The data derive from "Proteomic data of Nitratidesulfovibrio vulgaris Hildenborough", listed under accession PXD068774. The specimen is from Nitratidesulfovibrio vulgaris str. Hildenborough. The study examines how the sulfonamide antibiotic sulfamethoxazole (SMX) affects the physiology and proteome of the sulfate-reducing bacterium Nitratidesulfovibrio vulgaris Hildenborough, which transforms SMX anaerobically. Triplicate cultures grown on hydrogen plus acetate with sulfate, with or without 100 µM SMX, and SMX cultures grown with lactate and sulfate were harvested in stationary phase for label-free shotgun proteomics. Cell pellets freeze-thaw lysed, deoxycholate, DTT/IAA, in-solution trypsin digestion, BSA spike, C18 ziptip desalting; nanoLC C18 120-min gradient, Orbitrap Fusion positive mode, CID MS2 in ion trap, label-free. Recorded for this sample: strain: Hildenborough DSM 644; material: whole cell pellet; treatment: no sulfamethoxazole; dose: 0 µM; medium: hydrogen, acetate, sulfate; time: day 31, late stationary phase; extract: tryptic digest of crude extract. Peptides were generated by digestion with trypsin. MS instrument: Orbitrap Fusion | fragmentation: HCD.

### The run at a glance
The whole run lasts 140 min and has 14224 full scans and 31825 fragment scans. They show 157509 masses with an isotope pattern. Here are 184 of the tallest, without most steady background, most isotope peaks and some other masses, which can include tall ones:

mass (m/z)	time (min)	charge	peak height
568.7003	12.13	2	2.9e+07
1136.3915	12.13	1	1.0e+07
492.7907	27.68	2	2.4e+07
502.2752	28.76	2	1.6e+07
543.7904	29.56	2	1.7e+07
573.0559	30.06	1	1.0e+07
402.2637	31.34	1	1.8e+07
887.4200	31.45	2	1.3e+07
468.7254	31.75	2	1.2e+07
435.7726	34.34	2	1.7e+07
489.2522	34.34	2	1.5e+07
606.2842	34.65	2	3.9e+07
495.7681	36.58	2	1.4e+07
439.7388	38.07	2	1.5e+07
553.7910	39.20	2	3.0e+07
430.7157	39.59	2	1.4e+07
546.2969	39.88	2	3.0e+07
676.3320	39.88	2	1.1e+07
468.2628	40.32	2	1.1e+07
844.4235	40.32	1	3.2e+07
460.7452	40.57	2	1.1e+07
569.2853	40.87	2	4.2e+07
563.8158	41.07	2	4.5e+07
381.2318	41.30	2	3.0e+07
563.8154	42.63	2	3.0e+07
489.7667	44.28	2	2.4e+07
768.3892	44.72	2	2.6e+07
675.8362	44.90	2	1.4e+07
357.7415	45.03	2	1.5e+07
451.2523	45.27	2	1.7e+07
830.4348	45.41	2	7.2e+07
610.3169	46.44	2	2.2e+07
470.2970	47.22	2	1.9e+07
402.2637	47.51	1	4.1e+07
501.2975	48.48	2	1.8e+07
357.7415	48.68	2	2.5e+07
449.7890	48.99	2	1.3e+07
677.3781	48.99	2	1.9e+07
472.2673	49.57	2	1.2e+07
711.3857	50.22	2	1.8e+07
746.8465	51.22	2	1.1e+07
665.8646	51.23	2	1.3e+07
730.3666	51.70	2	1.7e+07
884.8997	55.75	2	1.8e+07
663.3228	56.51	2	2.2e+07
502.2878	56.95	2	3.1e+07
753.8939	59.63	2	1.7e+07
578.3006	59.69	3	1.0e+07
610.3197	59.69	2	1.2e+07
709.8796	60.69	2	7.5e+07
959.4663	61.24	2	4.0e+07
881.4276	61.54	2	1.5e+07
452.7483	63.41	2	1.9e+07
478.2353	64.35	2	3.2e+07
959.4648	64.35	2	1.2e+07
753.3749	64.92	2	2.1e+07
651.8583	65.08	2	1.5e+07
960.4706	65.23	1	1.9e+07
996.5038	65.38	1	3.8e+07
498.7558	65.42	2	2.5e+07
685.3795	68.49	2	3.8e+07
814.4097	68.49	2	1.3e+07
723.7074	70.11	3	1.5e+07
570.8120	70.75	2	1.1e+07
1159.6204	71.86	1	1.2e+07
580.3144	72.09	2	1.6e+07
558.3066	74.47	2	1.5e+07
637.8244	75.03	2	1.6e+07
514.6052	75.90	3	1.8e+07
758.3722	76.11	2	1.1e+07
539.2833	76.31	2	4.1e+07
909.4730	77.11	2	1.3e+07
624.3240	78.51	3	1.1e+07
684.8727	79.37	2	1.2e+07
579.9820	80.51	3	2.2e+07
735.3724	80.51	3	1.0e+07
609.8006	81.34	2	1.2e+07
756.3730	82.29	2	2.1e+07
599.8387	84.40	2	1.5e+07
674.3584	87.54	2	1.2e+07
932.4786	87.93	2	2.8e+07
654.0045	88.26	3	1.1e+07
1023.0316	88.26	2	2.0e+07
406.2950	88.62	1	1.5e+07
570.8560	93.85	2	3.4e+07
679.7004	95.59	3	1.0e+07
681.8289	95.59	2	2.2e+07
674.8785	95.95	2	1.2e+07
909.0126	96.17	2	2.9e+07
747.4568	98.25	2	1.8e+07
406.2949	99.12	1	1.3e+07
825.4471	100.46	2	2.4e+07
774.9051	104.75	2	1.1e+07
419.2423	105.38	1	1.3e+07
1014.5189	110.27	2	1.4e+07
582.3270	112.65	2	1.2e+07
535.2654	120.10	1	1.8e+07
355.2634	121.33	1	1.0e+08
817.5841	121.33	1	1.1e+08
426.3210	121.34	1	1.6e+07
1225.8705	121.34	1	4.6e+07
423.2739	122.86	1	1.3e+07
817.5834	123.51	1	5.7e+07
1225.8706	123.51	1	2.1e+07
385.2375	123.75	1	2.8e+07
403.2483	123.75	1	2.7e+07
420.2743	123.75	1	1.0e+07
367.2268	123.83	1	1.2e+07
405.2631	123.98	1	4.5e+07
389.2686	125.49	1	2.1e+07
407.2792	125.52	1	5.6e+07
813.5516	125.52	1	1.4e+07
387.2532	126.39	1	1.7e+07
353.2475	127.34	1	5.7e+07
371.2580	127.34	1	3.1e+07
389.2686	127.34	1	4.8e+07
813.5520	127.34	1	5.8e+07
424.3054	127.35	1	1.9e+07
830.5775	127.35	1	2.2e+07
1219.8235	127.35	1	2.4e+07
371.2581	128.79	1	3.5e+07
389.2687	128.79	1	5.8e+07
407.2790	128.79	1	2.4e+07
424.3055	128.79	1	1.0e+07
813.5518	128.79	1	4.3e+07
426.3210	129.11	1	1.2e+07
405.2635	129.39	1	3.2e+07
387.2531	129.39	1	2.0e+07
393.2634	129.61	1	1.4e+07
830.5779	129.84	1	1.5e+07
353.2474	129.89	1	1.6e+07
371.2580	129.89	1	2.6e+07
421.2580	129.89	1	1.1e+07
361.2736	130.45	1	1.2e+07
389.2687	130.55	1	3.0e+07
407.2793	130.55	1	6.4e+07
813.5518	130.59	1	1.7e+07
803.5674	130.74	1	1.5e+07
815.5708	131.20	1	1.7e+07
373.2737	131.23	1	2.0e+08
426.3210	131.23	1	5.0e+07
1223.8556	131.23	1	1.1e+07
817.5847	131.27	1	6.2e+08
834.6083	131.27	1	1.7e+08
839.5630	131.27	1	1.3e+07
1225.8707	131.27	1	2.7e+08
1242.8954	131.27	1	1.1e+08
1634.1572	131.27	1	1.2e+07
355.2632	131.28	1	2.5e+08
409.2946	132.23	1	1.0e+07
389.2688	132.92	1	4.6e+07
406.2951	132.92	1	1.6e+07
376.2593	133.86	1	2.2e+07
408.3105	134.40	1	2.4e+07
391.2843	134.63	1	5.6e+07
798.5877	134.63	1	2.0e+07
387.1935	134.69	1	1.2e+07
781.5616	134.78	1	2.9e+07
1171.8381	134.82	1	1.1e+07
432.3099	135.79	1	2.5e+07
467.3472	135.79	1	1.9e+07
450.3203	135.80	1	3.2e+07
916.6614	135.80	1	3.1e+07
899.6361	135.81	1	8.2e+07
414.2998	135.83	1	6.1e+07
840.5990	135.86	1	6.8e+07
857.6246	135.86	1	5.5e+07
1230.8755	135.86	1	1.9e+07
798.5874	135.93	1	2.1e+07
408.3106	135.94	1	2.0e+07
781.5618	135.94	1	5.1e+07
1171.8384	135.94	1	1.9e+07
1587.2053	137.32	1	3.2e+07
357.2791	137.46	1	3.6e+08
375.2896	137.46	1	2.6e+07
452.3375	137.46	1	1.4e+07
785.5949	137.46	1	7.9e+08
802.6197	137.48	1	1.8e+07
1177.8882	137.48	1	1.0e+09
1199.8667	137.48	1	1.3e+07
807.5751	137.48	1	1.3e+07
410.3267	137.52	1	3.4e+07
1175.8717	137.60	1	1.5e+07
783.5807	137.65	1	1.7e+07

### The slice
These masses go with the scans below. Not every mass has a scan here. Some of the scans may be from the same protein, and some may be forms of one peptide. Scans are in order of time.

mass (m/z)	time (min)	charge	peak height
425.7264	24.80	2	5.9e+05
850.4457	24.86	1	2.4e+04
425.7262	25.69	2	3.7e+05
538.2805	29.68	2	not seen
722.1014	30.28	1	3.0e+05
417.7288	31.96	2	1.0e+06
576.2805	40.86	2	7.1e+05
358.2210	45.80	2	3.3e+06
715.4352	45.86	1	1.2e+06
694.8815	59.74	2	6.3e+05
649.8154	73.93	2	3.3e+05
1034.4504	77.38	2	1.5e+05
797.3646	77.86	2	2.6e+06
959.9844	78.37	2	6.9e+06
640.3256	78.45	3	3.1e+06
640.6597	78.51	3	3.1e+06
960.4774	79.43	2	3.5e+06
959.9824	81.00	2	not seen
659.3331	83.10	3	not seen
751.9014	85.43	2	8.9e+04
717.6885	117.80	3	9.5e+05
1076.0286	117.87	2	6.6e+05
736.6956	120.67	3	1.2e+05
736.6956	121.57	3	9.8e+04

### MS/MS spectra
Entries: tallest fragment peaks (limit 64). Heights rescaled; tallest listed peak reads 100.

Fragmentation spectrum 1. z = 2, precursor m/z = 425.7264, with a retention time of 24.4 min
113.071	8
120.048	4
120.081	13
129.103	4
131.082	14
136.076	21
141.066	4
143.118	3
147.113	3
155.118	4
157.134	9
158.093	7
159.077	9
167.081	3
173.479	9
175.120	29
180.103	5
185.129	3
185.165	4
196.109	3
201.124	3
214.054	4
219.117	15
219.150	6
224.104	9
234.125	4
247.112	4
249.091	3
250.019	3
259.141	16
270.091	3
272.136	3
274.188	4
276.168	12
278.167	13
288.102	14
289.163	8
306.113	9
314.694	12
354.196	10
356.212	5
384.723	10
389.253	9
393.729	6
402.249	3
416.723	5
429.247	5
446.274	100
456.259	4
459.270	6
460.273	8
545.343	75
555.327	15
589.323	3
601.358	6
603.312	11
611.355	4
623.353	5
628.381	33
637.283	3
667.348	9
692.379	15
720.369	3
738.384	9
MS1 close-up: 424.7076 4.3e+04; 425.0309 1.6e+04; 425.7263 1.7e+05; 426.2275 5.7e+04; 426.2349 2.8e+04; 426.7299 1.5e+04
ID: GTM[+15.9949]VGITR [99%]
From: Glycerol kinase (glpK, Q726H4)
Annotated peaks: y4 (446.274), y5 (545.343), y6-CH4SO (628.381), y1 (175.120), y2-NH3 (259.141), internal-M[+15.9949]V-CO (219.117), y6 (692.379), b3-H2O (288.102), a2 (131.082), y2 (276.168), y3 (389.253), b2 (159.077), b3 (306.113), y1-NH3 (158.093), precursor-CH4SO^2 (393.729), y4-NH3 (429.247), precursor-H2O^2 (416.723), internal-M[+15.9949]V (247.112), b2-H2O (141.066), internal-TM[+15.9949] (249.091)

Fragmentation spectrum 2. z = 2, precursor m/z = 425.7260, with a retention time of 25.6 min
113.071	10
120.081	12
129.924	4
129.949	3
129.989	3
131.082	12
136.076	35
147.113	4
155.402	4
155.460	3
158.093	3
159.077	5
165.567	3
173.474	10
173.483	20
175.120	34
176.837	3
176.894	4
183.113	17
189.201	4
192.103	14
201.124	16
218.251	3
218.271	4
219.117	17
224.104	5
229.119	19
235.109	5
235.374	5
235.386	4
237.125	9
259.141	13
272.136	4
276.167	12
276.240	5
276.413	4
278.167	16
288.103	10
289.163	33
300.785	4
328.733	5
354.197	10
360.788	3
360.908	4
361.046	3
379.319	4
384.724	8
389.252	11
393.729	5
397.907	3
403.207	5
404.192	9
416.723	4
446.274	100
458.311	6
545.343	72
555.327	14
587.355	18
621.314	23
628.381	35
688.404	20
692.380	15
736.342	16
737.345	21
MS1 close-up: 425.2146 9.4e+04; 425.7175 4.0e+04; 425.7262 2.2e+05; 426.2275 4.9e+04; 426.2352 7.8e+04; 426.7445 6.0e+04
Same precursor as scan 1. Shared peaks include that scan's b2, y1, y2, y3, y4, y5 and y6.
ID: GTM[+15.9949]VGITR [99%]
From: Glycerol kinase (glpK, Q726H4)
Annotated peaks: y4 (446.274), y5 (545.343), y6-CH4SO (628.381), y1 (175.120), y6 (692.380), y2-NH3 (259.141), a2 (131.082), y2 (276.167), y3 (389.252), b3-H2O (288.103), b2 (159.077), precursor-CH4SO^2 (393.729), precursor-H2O^2 (416.723), y1-NH3 (158.093)

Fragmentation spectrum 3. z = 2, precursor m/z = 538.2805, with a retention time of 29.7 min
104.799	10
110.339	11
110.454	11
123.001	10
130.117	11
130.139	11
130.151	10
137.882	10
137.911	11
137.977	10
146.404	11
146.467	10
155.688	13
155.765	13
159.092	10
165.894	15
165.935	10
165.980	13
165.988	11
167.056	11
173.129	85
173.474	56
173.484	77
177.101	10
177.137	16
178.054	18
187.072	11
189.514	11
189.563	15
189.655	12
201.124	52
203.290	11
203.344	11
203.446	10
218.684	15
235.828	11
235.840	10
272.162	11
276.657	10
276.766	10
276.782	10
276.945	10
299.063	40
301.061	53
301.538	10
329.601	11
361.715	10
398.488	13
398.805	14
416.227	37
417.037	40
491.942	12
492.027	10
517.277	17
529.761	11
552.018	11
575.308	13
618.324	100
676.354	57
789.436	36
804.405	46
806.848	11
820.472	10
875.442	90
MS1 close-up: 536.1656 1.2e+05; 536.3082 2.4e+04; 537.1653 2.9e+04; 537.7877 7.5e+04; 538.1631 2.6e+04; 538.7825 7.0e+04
ID: TVAWTTPSGR [99%]
From: Glycerol kinase (glpK, Q726H4)
Annotated peaks: y6 (618.324), y8 (875.442), a2 (173.129), b2 (201.124), y7 (804.405), y4 (416.227), y5 (517.277), b3 (272.162), imm(W) (159.092)

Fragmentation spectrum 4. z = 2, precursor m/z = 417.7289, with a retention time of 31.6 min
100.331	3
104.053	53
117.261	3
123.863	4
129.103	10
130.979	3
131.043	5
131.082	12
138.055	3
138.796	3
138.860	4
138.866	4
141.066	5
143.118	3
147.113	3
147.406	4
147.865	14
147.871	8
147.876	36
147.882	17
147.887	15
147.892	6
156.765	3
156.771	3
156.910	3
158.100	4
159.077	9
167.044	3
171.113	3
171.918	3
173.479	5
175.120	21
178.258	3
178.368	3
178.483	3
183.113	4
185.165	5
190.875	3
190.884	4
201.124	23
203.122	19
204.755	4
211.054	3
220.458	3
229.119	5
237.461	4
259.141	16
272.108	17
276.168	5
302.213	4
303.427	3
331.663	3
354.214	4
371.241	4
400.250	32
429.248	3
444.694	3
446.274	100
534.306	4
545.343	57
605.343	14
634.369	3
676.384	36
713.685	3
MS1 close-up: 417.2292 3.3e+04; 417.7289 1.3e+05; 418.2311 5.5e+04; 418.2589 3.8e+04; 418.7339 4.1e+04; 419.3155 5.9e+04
Compared with scan 2, this peptide measures about 15.99 Da lighter. The peaks in common include scan 2's b2, y1, y2, y4 and y5. Shifted by that mass: that scan's y6 to 676.384.
ID: GTMVGITR [98%]
From: Glycerol kinase (glpK, Q726H4)
Annotated peaks: y4 (446.274), y5 (545.343), imm(M) (104.053), y6 (676.384), y1 (175.120), b3-H2O (272.108), y2-NH3 (259.141), a2 (131.082), b2 (159.077), b2-H2O (141.066), y2 (276.168), y3-H2O (371.241), y4-NH3 (429.248), internal-GI (171.113), internal-GI-CO (143.118)

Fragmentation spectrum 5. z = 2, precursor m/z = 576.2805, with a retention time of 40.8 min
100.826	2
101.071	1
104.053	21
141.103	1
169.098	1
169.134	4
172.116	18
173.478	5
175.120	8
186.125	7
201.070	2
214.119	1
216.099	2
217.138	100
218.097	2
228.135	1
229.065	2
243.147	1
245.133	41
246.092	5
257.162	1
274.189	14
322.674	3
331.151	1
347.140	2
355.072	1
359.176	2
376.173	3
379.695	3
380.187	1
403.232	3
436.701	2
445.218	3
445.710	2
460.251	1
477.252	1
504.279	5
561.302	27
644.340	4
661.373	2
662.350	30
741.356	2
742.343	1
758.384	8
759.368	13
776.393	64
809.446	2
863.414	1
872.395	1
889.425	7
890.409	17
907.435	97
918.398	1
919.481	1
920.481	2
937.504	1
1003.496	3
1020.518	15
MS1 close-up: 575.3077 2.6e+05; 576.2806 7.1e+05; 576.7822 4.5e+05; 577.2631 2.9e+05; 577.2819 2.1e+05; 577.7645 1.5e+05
ID: MLMNTGTEVR [99%]
From: Glycerol kinase (glpK, Q726H4)
Annotated peaks: a2 (217.138), y8 (907.435), y7 (776.393), b2 (245.133), y6 (662.350), y5 (561.302), imm(M) (104.053), y8-NH3 (890.409), y9 (1020.518), y2 (274.189), y7-NH3 (759.368), y7-H2O (758.384), y1 (175.120), y8-H2O (889.425), internal-MN (246.092), y4 (504.279), y6-H2O (644.340), y6-H2O^2 (322.674), y7-H2O^2 (379.695), b3 (376.173), y8-H2O^2 (445.218), y9-NH3 (1003.496), y3 (403.232), internal-NT (216.099), internal-MNT (347.140), y8-NH3^2 (445.710), internal-LMN (359.176), internal-MN-CO (218.097), y7-NH3^2 (380.187), y2-NH3 (257.162)

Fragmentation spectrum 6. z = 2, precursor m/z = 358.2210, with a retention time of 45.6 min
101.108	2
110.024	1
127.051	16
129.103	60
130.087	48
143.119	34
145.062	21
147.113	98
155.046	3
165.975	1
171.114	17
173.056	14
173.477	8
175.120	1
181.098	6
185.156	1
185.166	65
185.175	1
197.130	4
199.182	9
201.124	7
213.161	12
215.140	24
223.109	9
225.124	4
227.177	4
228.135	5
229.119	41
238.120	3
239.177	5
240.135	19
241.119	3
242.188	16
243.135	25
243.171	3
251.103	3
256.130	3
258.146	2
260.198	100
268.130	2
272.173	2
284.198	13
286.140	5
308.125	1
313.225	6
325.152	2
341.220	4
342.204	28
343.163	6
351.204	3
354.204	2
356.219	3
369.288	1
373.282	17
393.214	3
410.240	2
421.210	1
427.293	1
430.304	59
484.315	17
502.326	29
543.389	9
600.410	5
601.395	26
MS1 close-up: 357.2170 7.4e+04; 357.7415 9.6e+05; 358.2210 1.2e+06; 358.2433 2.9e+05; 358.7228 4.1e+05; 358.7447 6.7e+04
ID: DGLGIIK [99%]
From: Glycerol kinase (glpK, Q726H4)
Annotated peaks: y2 (260.198), y1 (147.113), y1-H2O (129.103), y4 (430.304), y1-NH3 (130.087), internal-GL-CO (143.119), a2 (145.062), y3 (373.282), internal-GL (171.114), y2-H2O (242.188), b2 (173.056), internal-LGI (284.198), internal-II-CO (199.182), y5 (543.389), b4 (343.163), y6 (600.410), b3 (286.140), internal-GLG (228.135), internal-GLGI (341.220), internal-II (227.177), y2-NH3 (243.171), b2-H2O (155.046), imm(K) (101.108), b4-H2O (325.152), b3-H2O (268.130), a3 (258.146)

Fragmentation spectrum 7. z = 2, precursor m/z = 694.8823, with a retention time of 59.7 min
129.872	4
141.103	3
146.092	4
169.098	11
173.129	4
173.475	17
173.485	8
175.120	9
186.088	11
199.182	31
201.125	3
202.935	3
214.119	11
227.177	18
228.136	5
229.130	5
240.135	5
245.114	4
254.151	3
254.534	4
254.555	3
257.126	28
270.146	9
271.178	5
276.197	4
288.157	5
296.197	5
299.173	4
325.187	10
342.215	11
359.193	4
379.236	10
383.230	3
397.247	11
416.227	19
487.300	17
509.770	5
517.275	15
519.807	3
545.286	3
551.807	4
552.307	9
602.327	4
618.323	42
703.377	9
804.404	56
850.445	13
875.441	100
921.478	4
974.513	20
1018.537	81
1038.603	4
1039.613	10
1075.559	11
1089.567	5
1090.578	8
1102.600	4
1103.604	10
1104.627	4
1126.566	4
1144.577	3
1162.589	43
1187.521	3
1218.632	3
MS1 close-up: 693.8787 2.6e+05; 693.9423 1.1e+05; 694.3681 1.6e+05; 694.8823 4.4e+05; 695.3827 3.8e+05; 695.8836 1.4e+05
Relative to scan 3, the neutral mass is about 313.20 Da heavier. The peaks in common include that scan's y4, y5, y6, y7 and y8.
ID: LLSTVAWTTPSGR [99%]
From: Glycerol kinase (glpK, Q726H4)
Annotated peaks: y8 (875.441), y7 (804.404), y11 (1162.589), y6 (618.323), a2 (199.182), y9 (974.513), y4 (416.227), b2 (227.177), y5 (517.275), b4-H2O (397.247), y10 (1075.559), internal-STV-H2O (270.146), y1 (175.120), internal-STV (288.157), b3-H2O (296.197), internal-LS-CO (173.129), internal-STVA (359.193), internal-LS (201.125), y11-H2O (1144.577)

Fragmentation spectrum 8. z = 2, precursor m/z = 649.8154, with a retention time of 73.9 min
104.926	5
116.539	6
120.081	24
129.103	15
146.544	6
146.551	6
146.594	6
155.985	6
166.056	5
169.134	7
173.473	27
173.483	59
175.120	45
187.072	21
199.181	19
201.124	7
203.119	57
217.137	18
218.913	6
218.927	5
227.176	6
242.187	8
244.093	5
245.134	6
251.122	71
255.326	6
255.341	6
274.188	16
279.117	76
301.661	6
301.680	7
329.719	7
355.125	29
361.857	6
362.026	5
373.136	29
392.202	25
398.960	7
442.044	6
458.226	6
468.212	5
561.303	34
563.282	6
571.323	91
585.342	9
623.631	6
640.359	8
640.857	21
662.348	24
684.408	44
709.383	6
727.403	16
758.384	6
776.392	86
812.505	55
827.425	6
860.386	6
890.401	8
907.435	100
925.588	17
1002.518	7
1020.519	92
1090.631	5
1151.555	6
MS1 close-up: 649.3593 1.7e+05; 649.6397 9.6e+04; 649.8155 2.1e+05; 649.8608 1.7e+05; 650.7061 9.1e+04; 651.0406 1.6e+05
Compared with scan 5, this peptide measures about 147.07 Da heavier. The peaks in common include that scan's y1, y2, y5, y6, y7, y8 and y9. Shifted by that mass: that scan's b2 to 392.202 (b3 here).
ID: FMLMNTGTEVR [99%]
From: Glycerol kinase (glpK, Q726H4)
Annotated peaks: y8 (907.435), y9 (1020.519), y7 (776.392), b2 (279.117), a2 (251.122), y1 (175.120), y5 (561.303), b3 (392.202), y6 (662.348), imm(F) (120.081), internal-ML-CO (217.137), y2 (274.188), y8-NH3 (890.401), y7-H2O (758.384), internal-ML (245.134), y10 (1151.555)

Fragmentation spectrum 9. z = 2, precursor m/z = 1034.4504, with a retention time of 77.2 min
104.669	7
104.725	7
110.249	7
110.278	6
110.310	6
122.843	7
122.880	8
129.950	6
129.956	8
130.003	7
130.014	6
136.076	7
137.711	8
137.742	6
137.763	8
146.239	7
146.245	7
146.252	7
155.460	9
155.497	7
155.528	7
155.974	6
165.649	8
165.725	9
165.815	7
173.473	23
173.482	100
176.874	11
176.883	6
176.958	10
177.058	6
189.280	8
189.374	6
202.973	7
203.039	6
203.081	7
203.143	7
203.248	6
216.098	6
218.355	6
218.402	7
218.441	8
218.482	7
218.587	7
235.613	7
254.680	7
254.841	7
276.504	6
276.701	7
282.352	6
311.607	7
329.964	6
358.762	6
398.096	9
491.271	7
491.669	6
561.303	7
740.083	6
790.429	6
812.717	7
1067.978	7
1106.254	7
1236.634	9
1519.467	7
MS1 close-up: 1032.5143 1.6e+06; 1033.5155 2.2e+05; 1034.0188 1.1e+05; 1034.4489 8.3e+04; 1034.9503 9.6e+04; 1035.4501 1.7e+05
ID: NTYGTGC[+57.0215]FM[+15.9949]LMNTGTEVR [35%]; or NTYGTGC[+57.0215]FMLM[+15.9949]NTGTEVR [25%]
From: Glycerol kinase (glpK, Q726H4), if the peptide is right
Annotated peaks (top candidate): y5 (561.303), imm(Y) (136.076), b2 (216.098)

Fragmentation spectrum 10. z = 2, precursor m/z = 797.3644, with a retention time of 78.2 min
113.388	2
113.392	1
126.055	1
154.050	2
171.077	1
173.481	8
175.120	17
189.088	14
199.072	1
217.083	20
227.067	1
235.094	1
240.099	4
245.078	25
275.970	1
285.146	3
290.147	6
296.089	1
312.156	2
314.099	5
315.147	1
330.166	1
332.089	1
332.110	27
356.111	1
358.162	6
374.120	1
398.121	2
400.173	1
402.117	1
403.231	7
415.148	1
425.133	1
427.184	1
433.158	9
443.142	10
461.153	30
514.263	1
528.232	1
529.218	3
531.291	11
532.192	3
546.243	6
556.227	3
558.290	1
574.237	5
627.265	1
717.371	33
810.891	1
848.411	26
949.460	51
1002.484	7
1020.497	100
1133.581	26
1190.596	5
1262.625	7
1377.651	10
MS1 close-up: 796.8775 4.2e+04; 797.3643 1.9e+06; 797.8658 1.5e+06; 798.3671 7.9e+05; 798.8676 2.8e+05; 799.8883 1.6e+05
ID: SEDEIATMWQLDR [99%]
From: Glycerol kinase (glpK, Q726H4)
Annotated peaks: y8 (1020.497), y7 (949.460), y5 (717.371), b4 (461.153), b3 (332.110), y9 (1133.581), y6 (848.411), internal-ED (245.078), b2 (217.083), y1 (175.120), a2 (189.088), y4 (531.291), y11 (1377.651), b4-H2O (443.142), a4 (433.158), y3 (403.231), y8-H2O (1002.484), y10 (1262.625), internal-DEI (358.162), y2 (290.147), a5 (546.243), b5 (574.237), b3-H2O (314.099), b5-H2O (556.227), y4-NH3 (514.263), internal-ED-H2O (227.067), b6-H2O (627.265), internal-WQ (315.147), b2-H2O (199.072), internal-EDE-H2O (356.111), internal-EDE (374.120), y9-H2O^2 (558.290)

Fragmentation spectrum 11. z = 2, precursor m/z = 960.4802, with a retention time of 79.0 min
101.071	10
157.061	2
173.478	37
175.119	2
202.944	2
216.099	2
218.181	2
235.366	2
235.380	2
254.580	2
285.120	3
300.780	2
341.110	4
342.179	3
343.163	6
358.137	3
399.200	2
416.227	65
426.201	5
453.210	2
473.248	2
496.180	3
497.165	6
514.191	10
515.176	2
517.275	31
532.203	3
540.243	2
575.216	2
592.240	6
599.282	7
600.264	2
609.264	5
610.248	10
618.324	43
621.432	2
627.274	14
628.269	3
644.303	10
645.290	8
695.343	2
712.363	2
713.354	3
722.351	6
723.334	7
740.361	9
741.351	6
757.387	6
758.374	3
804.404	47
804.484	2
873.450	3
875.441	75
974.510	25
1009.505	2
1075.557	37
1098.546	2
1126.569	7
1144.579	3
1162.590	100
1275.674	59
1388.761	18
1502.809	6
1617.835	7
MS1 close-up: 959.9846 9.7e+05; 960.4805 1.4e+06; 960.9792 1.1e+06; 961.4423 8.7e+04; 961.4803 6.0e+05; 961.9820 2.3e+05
Compared with scan 7, the neutral mass is about 531.20 Da heavier. Recurring here: that scan's y4, y5, y6, y7, y8, y9, y10 and y11. Moved by the same mass: that scan's b2 to 758.374 (b7 here).
ID: SSQN[+0.9840]NLLSTVAWTTPSGR [95%]
From: Glycerol kinase (glpK, Q726H4)
Annotated peaks: y11 (1162.590), y8 (875.441), y4 (416.227), y12 (1275.674), y7 (804.404), y6 (618.324), y10 (1075.557), y5 (517.275), y9 (974.510), y13 (1388.761), b6-H2O (627.274), imm(Q) (101.071), b5-H2O (514.191), b7-H2O (740.361), b6 (645.290), y15 (1617.835), b7-NH3 (741.351), internal-N[+0.9840]NL (343.163), y14 (1502.809), b5 (532.203), y11-H2O (1144.579), b7 (758.374), y16^2 (873.450), b3-H2O (285.120), internal-QN[+0.9840]N (358.137), y4-NH3 (399.200), internal-SQ (216.099), b5-NH3 (515.176), y1 (175.119), b2-H2O (157.061), b11-H2O (1098.546)

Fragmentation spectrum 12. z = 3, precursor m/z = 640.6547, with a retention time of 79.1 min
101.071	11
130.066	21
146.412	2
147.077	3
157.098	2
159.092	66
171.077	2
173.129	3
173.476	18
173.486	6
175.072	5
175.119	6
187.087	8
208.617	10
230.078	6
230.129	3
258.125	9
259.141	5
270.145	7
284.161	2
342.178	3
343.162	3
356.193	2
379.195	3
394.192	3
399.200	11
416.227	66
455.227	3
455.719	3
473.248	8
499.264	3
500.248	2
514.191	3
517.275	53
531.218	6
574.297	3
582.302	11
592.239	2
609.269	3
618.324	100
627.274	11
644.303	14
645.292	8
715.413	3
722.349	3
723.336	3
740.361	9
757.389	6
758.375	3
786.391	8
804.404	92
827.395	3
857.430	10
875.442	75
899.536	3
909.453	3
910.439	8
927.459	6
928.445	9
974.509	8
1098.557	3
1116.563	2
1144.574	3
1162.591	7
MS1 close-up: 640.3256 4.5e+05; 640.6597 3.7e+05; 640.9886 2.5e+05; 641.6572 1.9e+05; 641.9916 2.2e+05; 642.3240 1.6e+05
ID: SSQNN[+0.9840]LLSTVAWTTPSGR [25%]; or SSQN[+0.9840]NLLSTVAWTTPSGR [25%]; or SSQNNLLSTVAWTTPSGR picked at isotope +1 [15%]
From: Glycerol kinase (glpK, Q726H4), if the peptide is right
Annotated peaks (top candidate): y6 (618.324), y7 (804.404), y8 (875.442), imm(W) (159.092), y4 (416.227), y5 (517.275), y4-NH3 (399.200), b6-H2O (627.274), imm(Q) (101.071), y4^2 (208.617), y8-H2O (857.430), internal-AW (258.125), b9-H2O (928.445), b7-H2O (740.361), b6 (645.292), y7-H2O (786.391), y9 (974.509), y11 (1162.591), y1 (175.119), internal-NN[+0.9840] (230.078), b2 (175.072), y5^2 (259.141), b7 (758.375), y5-H2O (499.264), b11-H2O (1098.557), b5-H2O (514.191), a2 (147.077), b8-H2O (827.395), y7-NH3^2 (394.192), y11-H2O (1144.574), internal-AW-CO (230.129), internal-NN[+0.9840]L (343.162), b11 (1116.563), y5-NH3 (500.248)

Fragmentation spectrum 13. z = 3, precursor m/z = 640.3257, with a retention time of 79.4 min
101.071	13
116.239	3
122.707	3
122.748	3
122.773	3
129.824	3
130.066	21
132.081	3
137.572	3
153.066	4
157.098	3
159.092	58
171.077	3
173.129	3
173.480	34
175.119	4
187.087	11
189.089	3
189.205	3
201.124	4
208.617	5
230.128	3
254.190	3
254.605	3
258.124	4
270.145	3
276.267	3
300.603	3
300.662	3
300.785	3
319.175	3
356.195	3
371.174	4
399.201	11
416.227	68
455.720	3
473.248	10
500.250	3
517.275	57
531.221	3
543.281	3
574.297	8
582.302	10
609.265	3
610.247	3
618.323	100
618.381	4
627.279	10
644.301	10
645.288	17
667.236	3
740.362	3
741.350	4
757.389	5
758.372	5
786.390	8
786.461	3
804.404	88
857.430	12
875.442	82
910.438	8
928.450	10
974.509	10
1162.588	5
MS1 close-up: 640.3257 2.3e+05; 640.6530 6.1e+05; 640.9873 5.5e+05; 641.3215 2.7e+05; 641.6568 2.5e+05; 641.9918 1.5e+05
Against scan 11, this peptide measures about 0.99 Da lighter. Shared peaks include that scan's y1, y4, y5, y6, y7, y8, y9 and y11. Shifted by that mass: scan 11's b5 to 531.221, b6 to 644.301, b7 to 757.389.
ID: SSQNNLLSTVAWTTPSGR [99%]
From: Glycerol kinase (glpK, Q726H4)
Annotated peaks: y6 (618.323), y7 (804.404), y8 (875.442), y4 (416.227), imm(W) (159.092), y5 (517.275), imm(Q) (101.071), y8-H2O (857.430), y4-NH3 (399.201), b6 (644.301), y9 (974.509), b6-NH3 (627.279), b9-NH3 (928.450), y7-H2O (786.390), y4^2 (208.617), b7 (757.389), y11 (1162.588), internal-AW (258.124), internal-LS (201.124), y1 (175.119), y3 (319.175), b5 (531.221), y6-H2O^2 (300.662), b7-NH3 (740.362), internal-ST (189.089), internal-ST-H2O (171.077), internal-LS-CO (173.129), internal-AW-CO (230.128), y5-NH3 (500.250)

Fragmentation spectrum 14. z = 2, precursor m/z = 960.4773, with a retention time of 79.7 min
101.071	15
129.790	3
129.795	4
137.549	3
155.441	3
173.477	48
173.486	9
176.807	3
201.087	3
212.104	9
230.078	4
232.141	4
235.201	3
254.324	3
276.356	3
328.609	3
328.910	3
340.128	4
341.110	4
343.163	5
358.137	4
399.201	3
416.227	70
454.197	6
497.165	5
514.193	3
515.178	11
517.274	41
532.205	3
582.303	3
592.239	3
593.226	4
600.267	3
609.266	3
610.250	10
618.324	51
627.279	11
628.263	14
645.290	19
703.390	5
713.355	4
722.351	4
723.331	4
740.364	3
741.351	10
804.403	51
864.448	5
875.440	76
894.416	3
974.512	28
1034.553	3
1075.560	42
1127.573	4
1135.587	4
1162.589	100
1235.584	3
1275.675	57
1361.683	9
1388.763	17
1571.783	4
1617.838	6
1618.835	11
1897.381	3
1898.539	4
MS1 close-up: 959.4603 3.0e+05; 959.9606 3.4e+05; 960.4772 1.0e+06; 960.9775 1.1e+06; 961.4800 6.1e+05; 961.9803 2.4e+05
Same precursor as scan 11. The peaks in common include that scan's y7, y8, y9, y10, y11, y12, y13 and y15.
ID: SSQN[+0.9840]NLLSTVAWTTPSGR [75%]; or SSQNN[+0.9840]LLSTVAWTTPSGR [25%]
From: Glycerol kinase (glpK, Q726H4)
Annotated peaks (top candidate): y11 (1162.589), y8 (875.440), y4 (416.227), y12 (1275.675), y6 (618.324), y7 (804.403), y10 (1075.560), y5 (517.274), y9 (974.512), b6 (645.290), y13 (1388.763), imm(Q) (101.071), b6-NH3 (628.263), b6-H2O (627.279), b5-NH3 (515.178), b7-NH3 (741.351), y15 (1617.838), internal-N[+0.9840]NL (343.163), y16-H2O^2 (864.448), internal-QN[+0.9840]N (358.137), internal-N[+0.9840]N (230.078), y2 (232.141), b5-H2O (514.193), b5 (532.205), b7-H2O (740.364), y4-NH3 (399.201)

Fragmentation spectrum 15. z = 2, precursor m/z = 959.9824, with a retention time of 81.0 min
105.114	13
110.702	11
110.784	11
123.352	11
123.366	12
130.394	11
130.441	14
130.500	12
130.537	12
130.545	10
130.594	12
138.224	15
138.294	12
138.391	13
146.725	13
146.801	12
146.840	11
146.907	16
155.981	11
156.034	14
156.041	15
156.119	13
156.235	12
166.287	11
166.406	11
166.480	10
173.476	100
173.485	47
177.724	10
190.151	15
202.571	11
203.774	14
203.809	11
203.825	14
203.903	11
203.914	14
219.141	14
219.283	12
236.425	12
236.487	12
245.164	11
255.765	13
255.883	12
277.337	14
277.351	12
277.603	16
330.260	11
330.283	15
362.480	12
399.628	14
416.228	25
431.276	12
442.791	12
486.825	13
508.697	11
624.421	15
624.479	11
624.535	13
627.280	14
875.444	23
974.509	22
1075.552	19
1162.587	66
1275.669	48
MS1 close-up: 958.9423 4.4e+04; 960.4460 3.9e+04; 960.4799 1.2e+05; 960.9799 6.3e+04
The same neutral mass as scan 13, at another charge, but 2 min later. The peaks in common include that scan's y4, y8, y9 and y11.
ID: SSQNNLLSTVAWTTPSGR [90%]
From: Glycerol kinase (glpK, Q726H4)
Annotated peaks: y11 (1162.587), y12 (1275.669), y4 (416.228), y8 (875.444), y9 (974.509), y10 (1075.552), b6-NH3 (627.280)

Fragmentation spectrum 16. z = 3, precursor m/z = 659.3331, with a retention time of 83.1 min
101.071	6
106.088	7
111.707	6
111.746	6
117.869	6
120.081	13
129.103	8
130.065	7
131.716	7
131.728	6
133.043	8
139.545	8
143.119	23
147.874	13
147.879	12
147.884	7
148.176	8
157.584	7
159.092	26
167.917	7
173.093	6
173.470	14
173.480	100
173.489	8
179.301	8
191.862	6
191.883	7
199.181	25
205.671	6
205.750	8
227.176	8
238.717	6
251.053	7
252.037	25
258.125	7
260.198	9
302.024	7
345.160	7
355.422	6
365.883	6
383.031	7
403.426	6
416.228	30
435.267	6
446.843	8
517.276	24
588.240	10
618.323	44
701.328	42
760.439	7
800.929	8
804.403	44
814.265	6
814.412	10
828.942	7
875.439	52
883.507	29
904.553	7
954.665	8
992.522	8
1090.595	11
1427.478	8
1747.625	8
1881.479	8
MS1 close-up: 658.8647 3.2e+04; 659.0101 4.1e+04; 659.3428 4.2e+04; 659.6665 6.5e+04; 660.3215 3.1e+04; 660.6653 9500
ID: [+57.0215]-SSQNNLLSTVAWTTPSGR [35%]
From: Glycerol kinase (glpK, Q726H4), if the peptide is right
Annotated peaks: y8 (875.439), y7 (804.403), y6 (618.323), b6 (701.328), y4 (416.228), imm(W) (159.092), y5 (517.276), b7 (814.412), b5 (588.240), imm(Q) (101.071)

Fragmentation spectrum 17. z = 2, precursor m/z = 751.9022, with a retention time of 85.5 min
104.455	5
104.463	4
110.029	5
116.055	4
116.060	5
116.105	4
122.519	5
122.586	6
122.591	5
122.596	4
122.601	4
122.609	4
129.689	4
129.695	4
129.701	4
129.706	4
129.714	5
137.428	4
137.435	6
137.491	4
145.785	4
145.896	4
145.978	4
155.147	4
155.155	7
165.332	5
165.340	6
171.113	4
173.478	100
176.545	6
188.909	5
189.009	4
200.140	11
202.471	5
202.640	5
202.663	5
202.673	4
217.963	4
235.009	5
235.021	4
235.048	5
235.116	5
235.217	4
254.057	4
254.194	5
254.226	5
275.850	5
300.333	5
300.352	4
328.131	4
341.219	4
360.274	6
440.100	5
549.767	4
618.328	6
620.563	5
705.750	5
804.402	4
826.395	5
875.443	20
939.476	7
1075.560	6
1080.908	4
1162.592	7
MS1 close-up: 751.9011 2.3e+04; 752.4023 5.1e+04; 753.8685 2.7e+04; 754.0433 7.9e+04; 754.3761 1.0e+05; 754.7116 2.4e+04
Relative to scan 7, the neutral mass is about 114.04 Da heavier. Recurring here: scan 7's y6, y7, y8, y10 and y11. Moved by the same mass: that scan's b2 to 341.219 (b3 here).
ID: NLLSTVAWTTPSGR [75%]
From: Glycerol kinase (glpK, Q726H4), if the peptide is right
Annotated peaks: y8 (875.443), a2 (200.140), y11 (1162.592), y10 (1075.560), y6 (618.328), y7 (804.402), b3 (341.219)

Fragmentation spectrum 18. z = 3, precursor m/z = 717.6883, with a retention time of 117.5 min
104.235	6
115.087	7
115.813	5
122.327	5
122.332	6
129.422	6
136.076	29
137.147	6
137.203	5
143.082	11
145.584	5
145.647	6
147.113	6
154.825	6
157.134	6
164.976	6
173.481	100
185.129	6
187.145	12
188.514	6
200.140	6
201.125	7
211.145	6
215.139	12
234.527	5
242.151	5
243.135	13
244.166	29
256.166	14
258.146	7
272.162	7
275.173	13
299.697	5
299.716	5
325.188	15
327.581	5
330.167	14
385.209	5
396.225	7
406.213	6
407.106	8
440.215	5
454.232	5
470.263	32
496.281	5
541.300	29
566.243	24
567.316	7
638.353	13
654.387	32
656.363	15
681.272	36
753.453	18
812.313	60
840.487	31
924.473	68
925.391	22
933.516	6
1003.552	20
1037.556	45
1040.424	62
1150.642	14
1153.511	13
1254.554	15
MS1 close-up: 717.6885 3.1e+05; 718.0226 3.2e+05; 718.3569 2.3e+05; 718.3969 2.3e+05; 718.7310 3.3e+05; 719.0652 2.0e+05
ID: AALESIALQTLDIMDC[+57.0215]MQK [99%]
From: Glycerol kinase (glpK, Q726H4)
Annotated peaks: y8 (1040.424), y6 (812.313), y5 (681.272), y4 (566.243), y7 (925.391), y10 (1254.554), b7 (656.363), b3 (256.166), internal-LES (330.167), y2 (275.173), b7-H2O (638.353), y9 (1153.511), b2 (143.082), internal-MDC[+57.0215] (407.106), b6-H2O (567.316), a2 (115.087), y2-NH3 (258.146), internal-SIA (272.162), y3 (406.213), y1 (147.113), b5-H2O (454.232), b4 (385.209)
Apparently also in the isolation window: IPLEVEGADILYSVIAPEPK (3+), giving b2 (211.145), y2 (244.166), y4 (470.263), y5 (541.300), y6 (654.387), y7 (753.453), y8 (840.487), b9 (924.473), y9 (1003.552), b10 (1037.556), b11 (1150.642)

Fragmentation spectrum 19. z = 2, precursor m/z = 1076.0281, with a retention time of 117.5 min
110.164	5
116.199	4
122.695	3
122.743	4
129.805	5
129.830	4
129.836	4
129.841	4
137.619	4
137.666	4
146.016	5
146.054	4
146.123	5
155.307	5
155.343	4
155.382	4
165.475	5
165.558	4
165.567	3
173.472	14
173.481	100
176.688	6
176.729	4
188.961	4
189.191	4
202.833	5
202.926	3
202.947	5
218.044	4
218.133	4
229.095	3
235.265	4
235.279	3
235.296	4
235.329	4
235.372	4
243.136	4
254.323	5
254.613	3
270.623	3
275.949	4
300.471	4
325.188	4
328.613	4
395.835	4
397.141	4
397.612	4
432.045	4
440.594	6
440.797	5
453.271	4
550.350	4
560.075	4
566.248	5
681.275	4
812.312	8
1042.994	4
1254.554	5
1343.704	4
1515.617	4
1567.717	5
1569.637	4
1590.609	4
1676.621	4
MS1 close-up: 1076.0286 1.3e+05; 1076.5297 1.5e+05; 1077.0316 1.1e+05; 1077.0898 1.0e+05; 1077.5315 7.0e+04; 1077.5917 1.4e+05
The same neutral mass as scan 18, in a different charge state and at about the same time. Recurring here: scan 18's y4, y5, y6 and y10.
ID: AALESIALQTLDIMDC[+57.0215]MQK [60%]
From: Glycerol kinase (glpK, Q726H4), if the peptide is right
Annotated peaks: y6 (812.312), y4 (566.248), y10 (1254.554), y5 (681.275)

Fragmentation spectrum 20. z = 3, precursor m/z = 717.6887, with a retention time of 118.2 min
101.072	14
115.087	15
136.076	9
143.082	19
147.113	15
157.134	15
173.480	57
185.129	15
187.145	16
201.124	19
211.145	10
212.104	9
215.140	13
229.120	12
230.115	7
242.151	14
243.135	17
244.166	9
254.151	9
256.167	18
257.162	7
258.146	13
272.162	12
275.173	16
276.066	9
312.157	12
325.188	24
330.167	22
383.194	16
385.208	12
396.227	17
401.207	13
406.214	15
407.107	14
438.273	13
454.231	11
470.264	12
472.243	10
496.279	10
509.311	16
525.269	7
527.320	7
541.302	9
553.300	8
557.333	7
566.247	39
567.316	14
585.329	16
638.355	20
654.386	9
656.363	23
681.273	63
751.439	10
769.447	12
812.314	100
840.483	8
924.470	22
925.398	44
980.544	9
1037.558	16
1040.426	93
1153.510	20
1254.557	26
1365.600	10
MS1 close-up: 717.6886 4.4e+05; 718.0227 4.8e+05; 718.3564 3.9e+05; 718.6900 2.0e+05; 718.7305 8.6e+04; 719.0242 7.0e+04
Same precursor as scan 18. Recurring here: scan 18's y3, y4, y5, y6, y7, y8, y9 and y10.
ID: AALESIALQTLDIMDC[+57.0215]MQK [99%]
From: Glycerol kinase (glpK, Q726H4)
Annotated peaks: y6 (812.314), y8 (1040.426), y5 (681.273), y7 (925.398), y4 (566.247), y10 (1254.557), b7 (656.363), internal-LES (330.167), b7-H2O (638.355), y9 (1153.510), b2 (143.082), internal-SI (201.124), b3 (256.167), internal-LE (243.135), y2 (275.173), b6 (585.329), internal-TL-CO (187.145), a2 (115.087), y3 (406.214), internal-AL (185.129), y1 (147.113), internal-AL-CO (157.134), b6-H2O (567.316), internal-LQ (242.151), imm(Q) (101.072), internal-MDC[+57.0215] (407.107), y2-NH3 (258.146), internal-ALES (401.207), internal-TL (215.140), b8 (769.447), internal-SIA (272.162), internal-LD (229.120), internal-LES-H2O (312.157), b4 (385.208), b5-H2O (454.231), b8-H2O (751.439), b5 (472.243), y11-NH3 (1365.600), internal-DC[+57.0215] (276.066), b10-H2O (980.544), internal-SIA-H2O (254.151), internal-QT-H2O (212.104), y2-H2O (257.162), internal-QT (230.115), a6 (557.333)

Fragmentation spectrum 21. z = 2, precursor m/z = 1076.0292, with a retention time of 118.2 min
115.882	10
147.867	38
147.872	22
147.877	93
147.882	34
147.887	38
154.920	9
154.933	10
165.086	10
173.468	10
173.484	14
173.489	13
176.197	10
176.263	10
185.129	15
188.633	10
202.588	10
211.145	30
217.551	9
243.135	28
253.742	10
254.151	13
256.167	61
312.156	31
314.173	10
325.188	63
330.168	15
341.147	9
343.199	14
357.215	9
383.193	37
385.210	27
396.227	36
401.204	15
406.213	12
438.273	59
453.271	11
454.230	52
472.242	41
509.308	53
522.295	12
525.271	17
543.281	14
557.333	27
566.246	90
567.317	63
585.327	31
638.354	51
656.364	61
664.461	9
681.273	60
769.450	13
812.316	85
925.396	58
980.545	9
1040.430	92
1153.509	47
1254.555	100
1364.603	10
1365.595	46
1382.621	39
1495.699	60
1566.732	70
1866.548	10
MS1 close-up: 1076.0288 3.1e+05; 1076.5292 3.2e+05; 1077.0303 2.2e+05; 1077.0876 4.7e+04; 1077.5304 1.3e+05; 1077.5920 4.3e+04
The same neutral mass as scan 20, in a different charge state and at about the same time. Shared peaks include scan 20's y3, y4, y5, y6, y7, y8, y9 and y10.
ID: AALESIALQTLDIMDC[+57.0215]MQK [99%]
From: Glycerol kinase (glpK, Q726H4)
Annotated peaks: y10 (1254.555), y8 (1040.430), y4 (566.246), y6 (812.316), y13 (1566.732), b6-H2O (567.317), internal-LQT-H2O (325.188), b3 (256.167), b7 (656.364), y5 (681.273), y12 (1495.699), y7 (925.396), b5-H2O (454.230), b7-H2O (638.354), y9 (1153.509), y11-NH3 (1365.595), b5 (472.242), y11 (1382.621), b6 (585.327), internal-LES-H2O (312.156), internal-LE (243.135), a6 (557.333), b4 (385.210), internal-ALES (401.204), internal-AL (185.129), internal-LES (330.168), internal-LQT (343.199), b8 (769.450), y3 (406.213), internal-ALE (314.173), y11-H2O (1364.603), a4 (357.215), b10-H2O (980.545)

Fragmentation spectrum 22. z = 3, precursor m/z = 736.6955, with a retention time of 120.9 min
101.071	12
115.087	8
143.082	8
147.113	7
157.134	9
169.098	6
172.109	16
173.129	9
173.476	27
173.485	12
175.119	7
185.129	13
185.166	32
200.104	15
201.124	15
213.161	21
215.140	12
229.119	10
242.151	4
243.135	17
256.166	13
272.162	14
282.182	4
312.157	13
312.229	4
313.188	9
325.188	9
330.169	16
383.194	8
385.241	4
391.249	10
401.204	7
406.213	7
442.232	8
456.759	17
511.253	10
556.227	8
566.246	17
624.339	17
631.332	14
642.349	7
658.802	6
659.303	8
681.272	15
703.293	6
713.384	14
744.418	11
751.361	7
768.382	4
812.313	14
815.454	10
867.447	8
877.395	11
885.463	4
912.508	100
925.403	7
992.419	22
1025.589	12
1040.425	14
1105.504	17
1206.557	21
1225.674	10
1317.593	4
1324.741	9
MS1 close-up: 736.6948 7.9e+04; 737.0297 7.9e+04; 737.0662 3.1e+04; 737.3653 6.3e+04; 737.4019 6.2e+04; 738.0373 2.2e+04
Relative to scan 20, this peptide measures about 57.02 Da heavier. Shared peaks include that scan's y1, y3, y4, y5, y6, y7 and y8. Shifted by that mass: that scan's b2 to 200.104, b3 to 313.188, b4 to 442.232, b6 to 642.349, b7 to 713.384.
ID: [+57.0215]-AALESIALQTLDIMDC[+57.0215]MQK [70%]
From: Glycerol kinase (glpK, Q726H4), if the peptide is right
Annotated peaks: b6-H2O (624.339), y4 (566.246), internal-LES (330.169), a2 (172.109), y5 (681.272), b2 (200.104), y6 (812.313), b7 (713.384), y8 (1040.425), internal-SIA (272.162), internal-LES-H2O (312.157), a1 (101.071), b5-H2O (511.253), b3 (313.188), b4 (442.232), y3 (406.213), y1 (147.113), internal-ALES (401.204), b6 (642.349), y7 (925.403)

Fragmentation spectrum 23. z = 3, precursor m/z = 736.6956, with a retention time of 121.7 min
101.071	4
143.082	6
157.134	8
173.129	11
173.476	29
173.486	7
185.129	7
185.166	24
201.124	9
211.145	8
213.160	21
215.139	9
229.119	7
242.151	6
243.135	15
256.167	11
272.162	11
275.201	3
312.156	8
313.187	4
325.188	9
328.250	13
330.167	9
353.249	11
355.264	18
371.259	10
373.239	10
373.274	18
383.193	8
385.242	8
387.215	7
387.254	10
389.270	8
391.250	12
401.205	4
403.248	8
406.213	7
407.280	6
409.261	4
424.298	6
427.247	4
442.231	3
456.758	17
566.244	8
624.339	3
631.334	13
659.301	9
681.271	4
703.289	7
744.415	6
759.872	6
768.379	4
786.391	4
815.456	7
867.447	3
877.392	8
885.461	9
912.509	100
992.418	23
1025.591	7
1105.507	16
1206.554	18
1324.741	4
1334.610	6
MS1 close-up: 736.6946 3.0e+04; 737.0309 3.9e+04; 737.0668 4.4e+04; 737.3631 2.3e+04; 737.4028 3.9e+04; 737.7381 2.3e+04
ID: [+57.0215]-AALESIALQTLDIMDC[+57.0215]MQK [25%]; or AALE[+57.0215]SIALQTLDIMDC[+57.0215]MQK [10%]
From: Glycerol kinase (glpK, Q726H4), if the peptide is right
Annotated peaks (top candidate): y4 (566.244), y3 (406.213), y5 (681.271), a1 (101.071), b3 (313.187), b4 (442.231), b6-H2O (624.339)

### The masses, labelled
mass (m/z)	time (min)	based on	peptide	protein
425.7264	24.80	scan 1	GTM[+15.9949]VGITR	glpK
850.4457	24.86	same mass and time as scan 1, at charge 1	GTM[+15.9949]VGITR	glpK
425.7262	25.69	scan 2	GTM[+15.9949]VGITR	glpK
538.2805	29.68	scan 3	TVAWTTPSGR	glpK
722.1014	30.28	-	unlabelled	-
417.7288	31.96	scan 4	GTMVGITR	glpK
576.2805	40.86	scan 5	MLMNTGTEVR	glpK
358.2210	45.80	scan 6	DGLGIIK	glpK
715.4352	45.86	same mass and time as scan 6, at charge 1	DGLGIIK	glpK
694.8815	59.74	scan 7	LLSTVAWTTPSGR	glpK
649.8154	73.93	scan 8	FMLMNTGTEVR	glpK
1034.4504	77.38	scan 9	NTYGTGC[+57.0215]FM[+15.9949]LMNTGTEVR (only a guess)	glpK, if the peptide is right
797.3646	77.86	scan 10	SEDEIATMWQLDR	glpK
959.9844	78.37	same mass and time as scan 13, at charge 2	SSQNNLLSTVAWTTPSGR	glpK
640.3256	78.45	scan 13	SSQNNLLSTVAWTTPSGR	glpK
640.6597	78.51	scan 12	SSQNN[+0.9840]LLSTVAWTTPSGR (only a guess)	glpK, if the peptide is right
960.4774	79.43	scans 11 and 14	SSQN[+0.9840]NLLSTVAWTTPSGR	glpK
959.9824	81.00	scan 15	SSQNNLLSTVAWTTPSGR	glpK
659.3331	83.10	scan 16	[+57.0215]-SSQNNLLSTVAWTTPSGR (only a guess)	glpK, if the peptide is right
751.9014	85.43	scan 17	NLLSTVAWTTPSGR (uncertain)	glpK, if the peptide is right
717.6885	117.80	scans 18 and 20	AALESIALQTLDIMDC[+57.0215]MQK	glpK
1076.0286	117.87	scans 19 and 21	AALESIALQTLDIMDC[+57.0215]MQK	glpK
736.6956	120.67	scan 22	[+57.0215]-AALESIALQTLDIMDC[+57.0215]MQK (uncertain)	glpK, if the peptide is right
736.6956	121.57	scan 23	[+57.0215]-AALESIALQTLDIMDC[+57.0215]MQK (only a guess)	glpK, if the peptide is right

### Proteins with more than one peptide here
- Scans 1, 2, 3, 4, 5, 6, 7, 8, 10, 11, 13, 14, 15, 18, 20 and 21: 9 peptides of Glycerol kinase (glpK, Q726H4). These scans cover residues 268-296, 316-322, 360-367, 377-395 and 454-466 of its 497 residues. Scans 9, 12, 16, 17, 19, 22 and 23 may belong here too.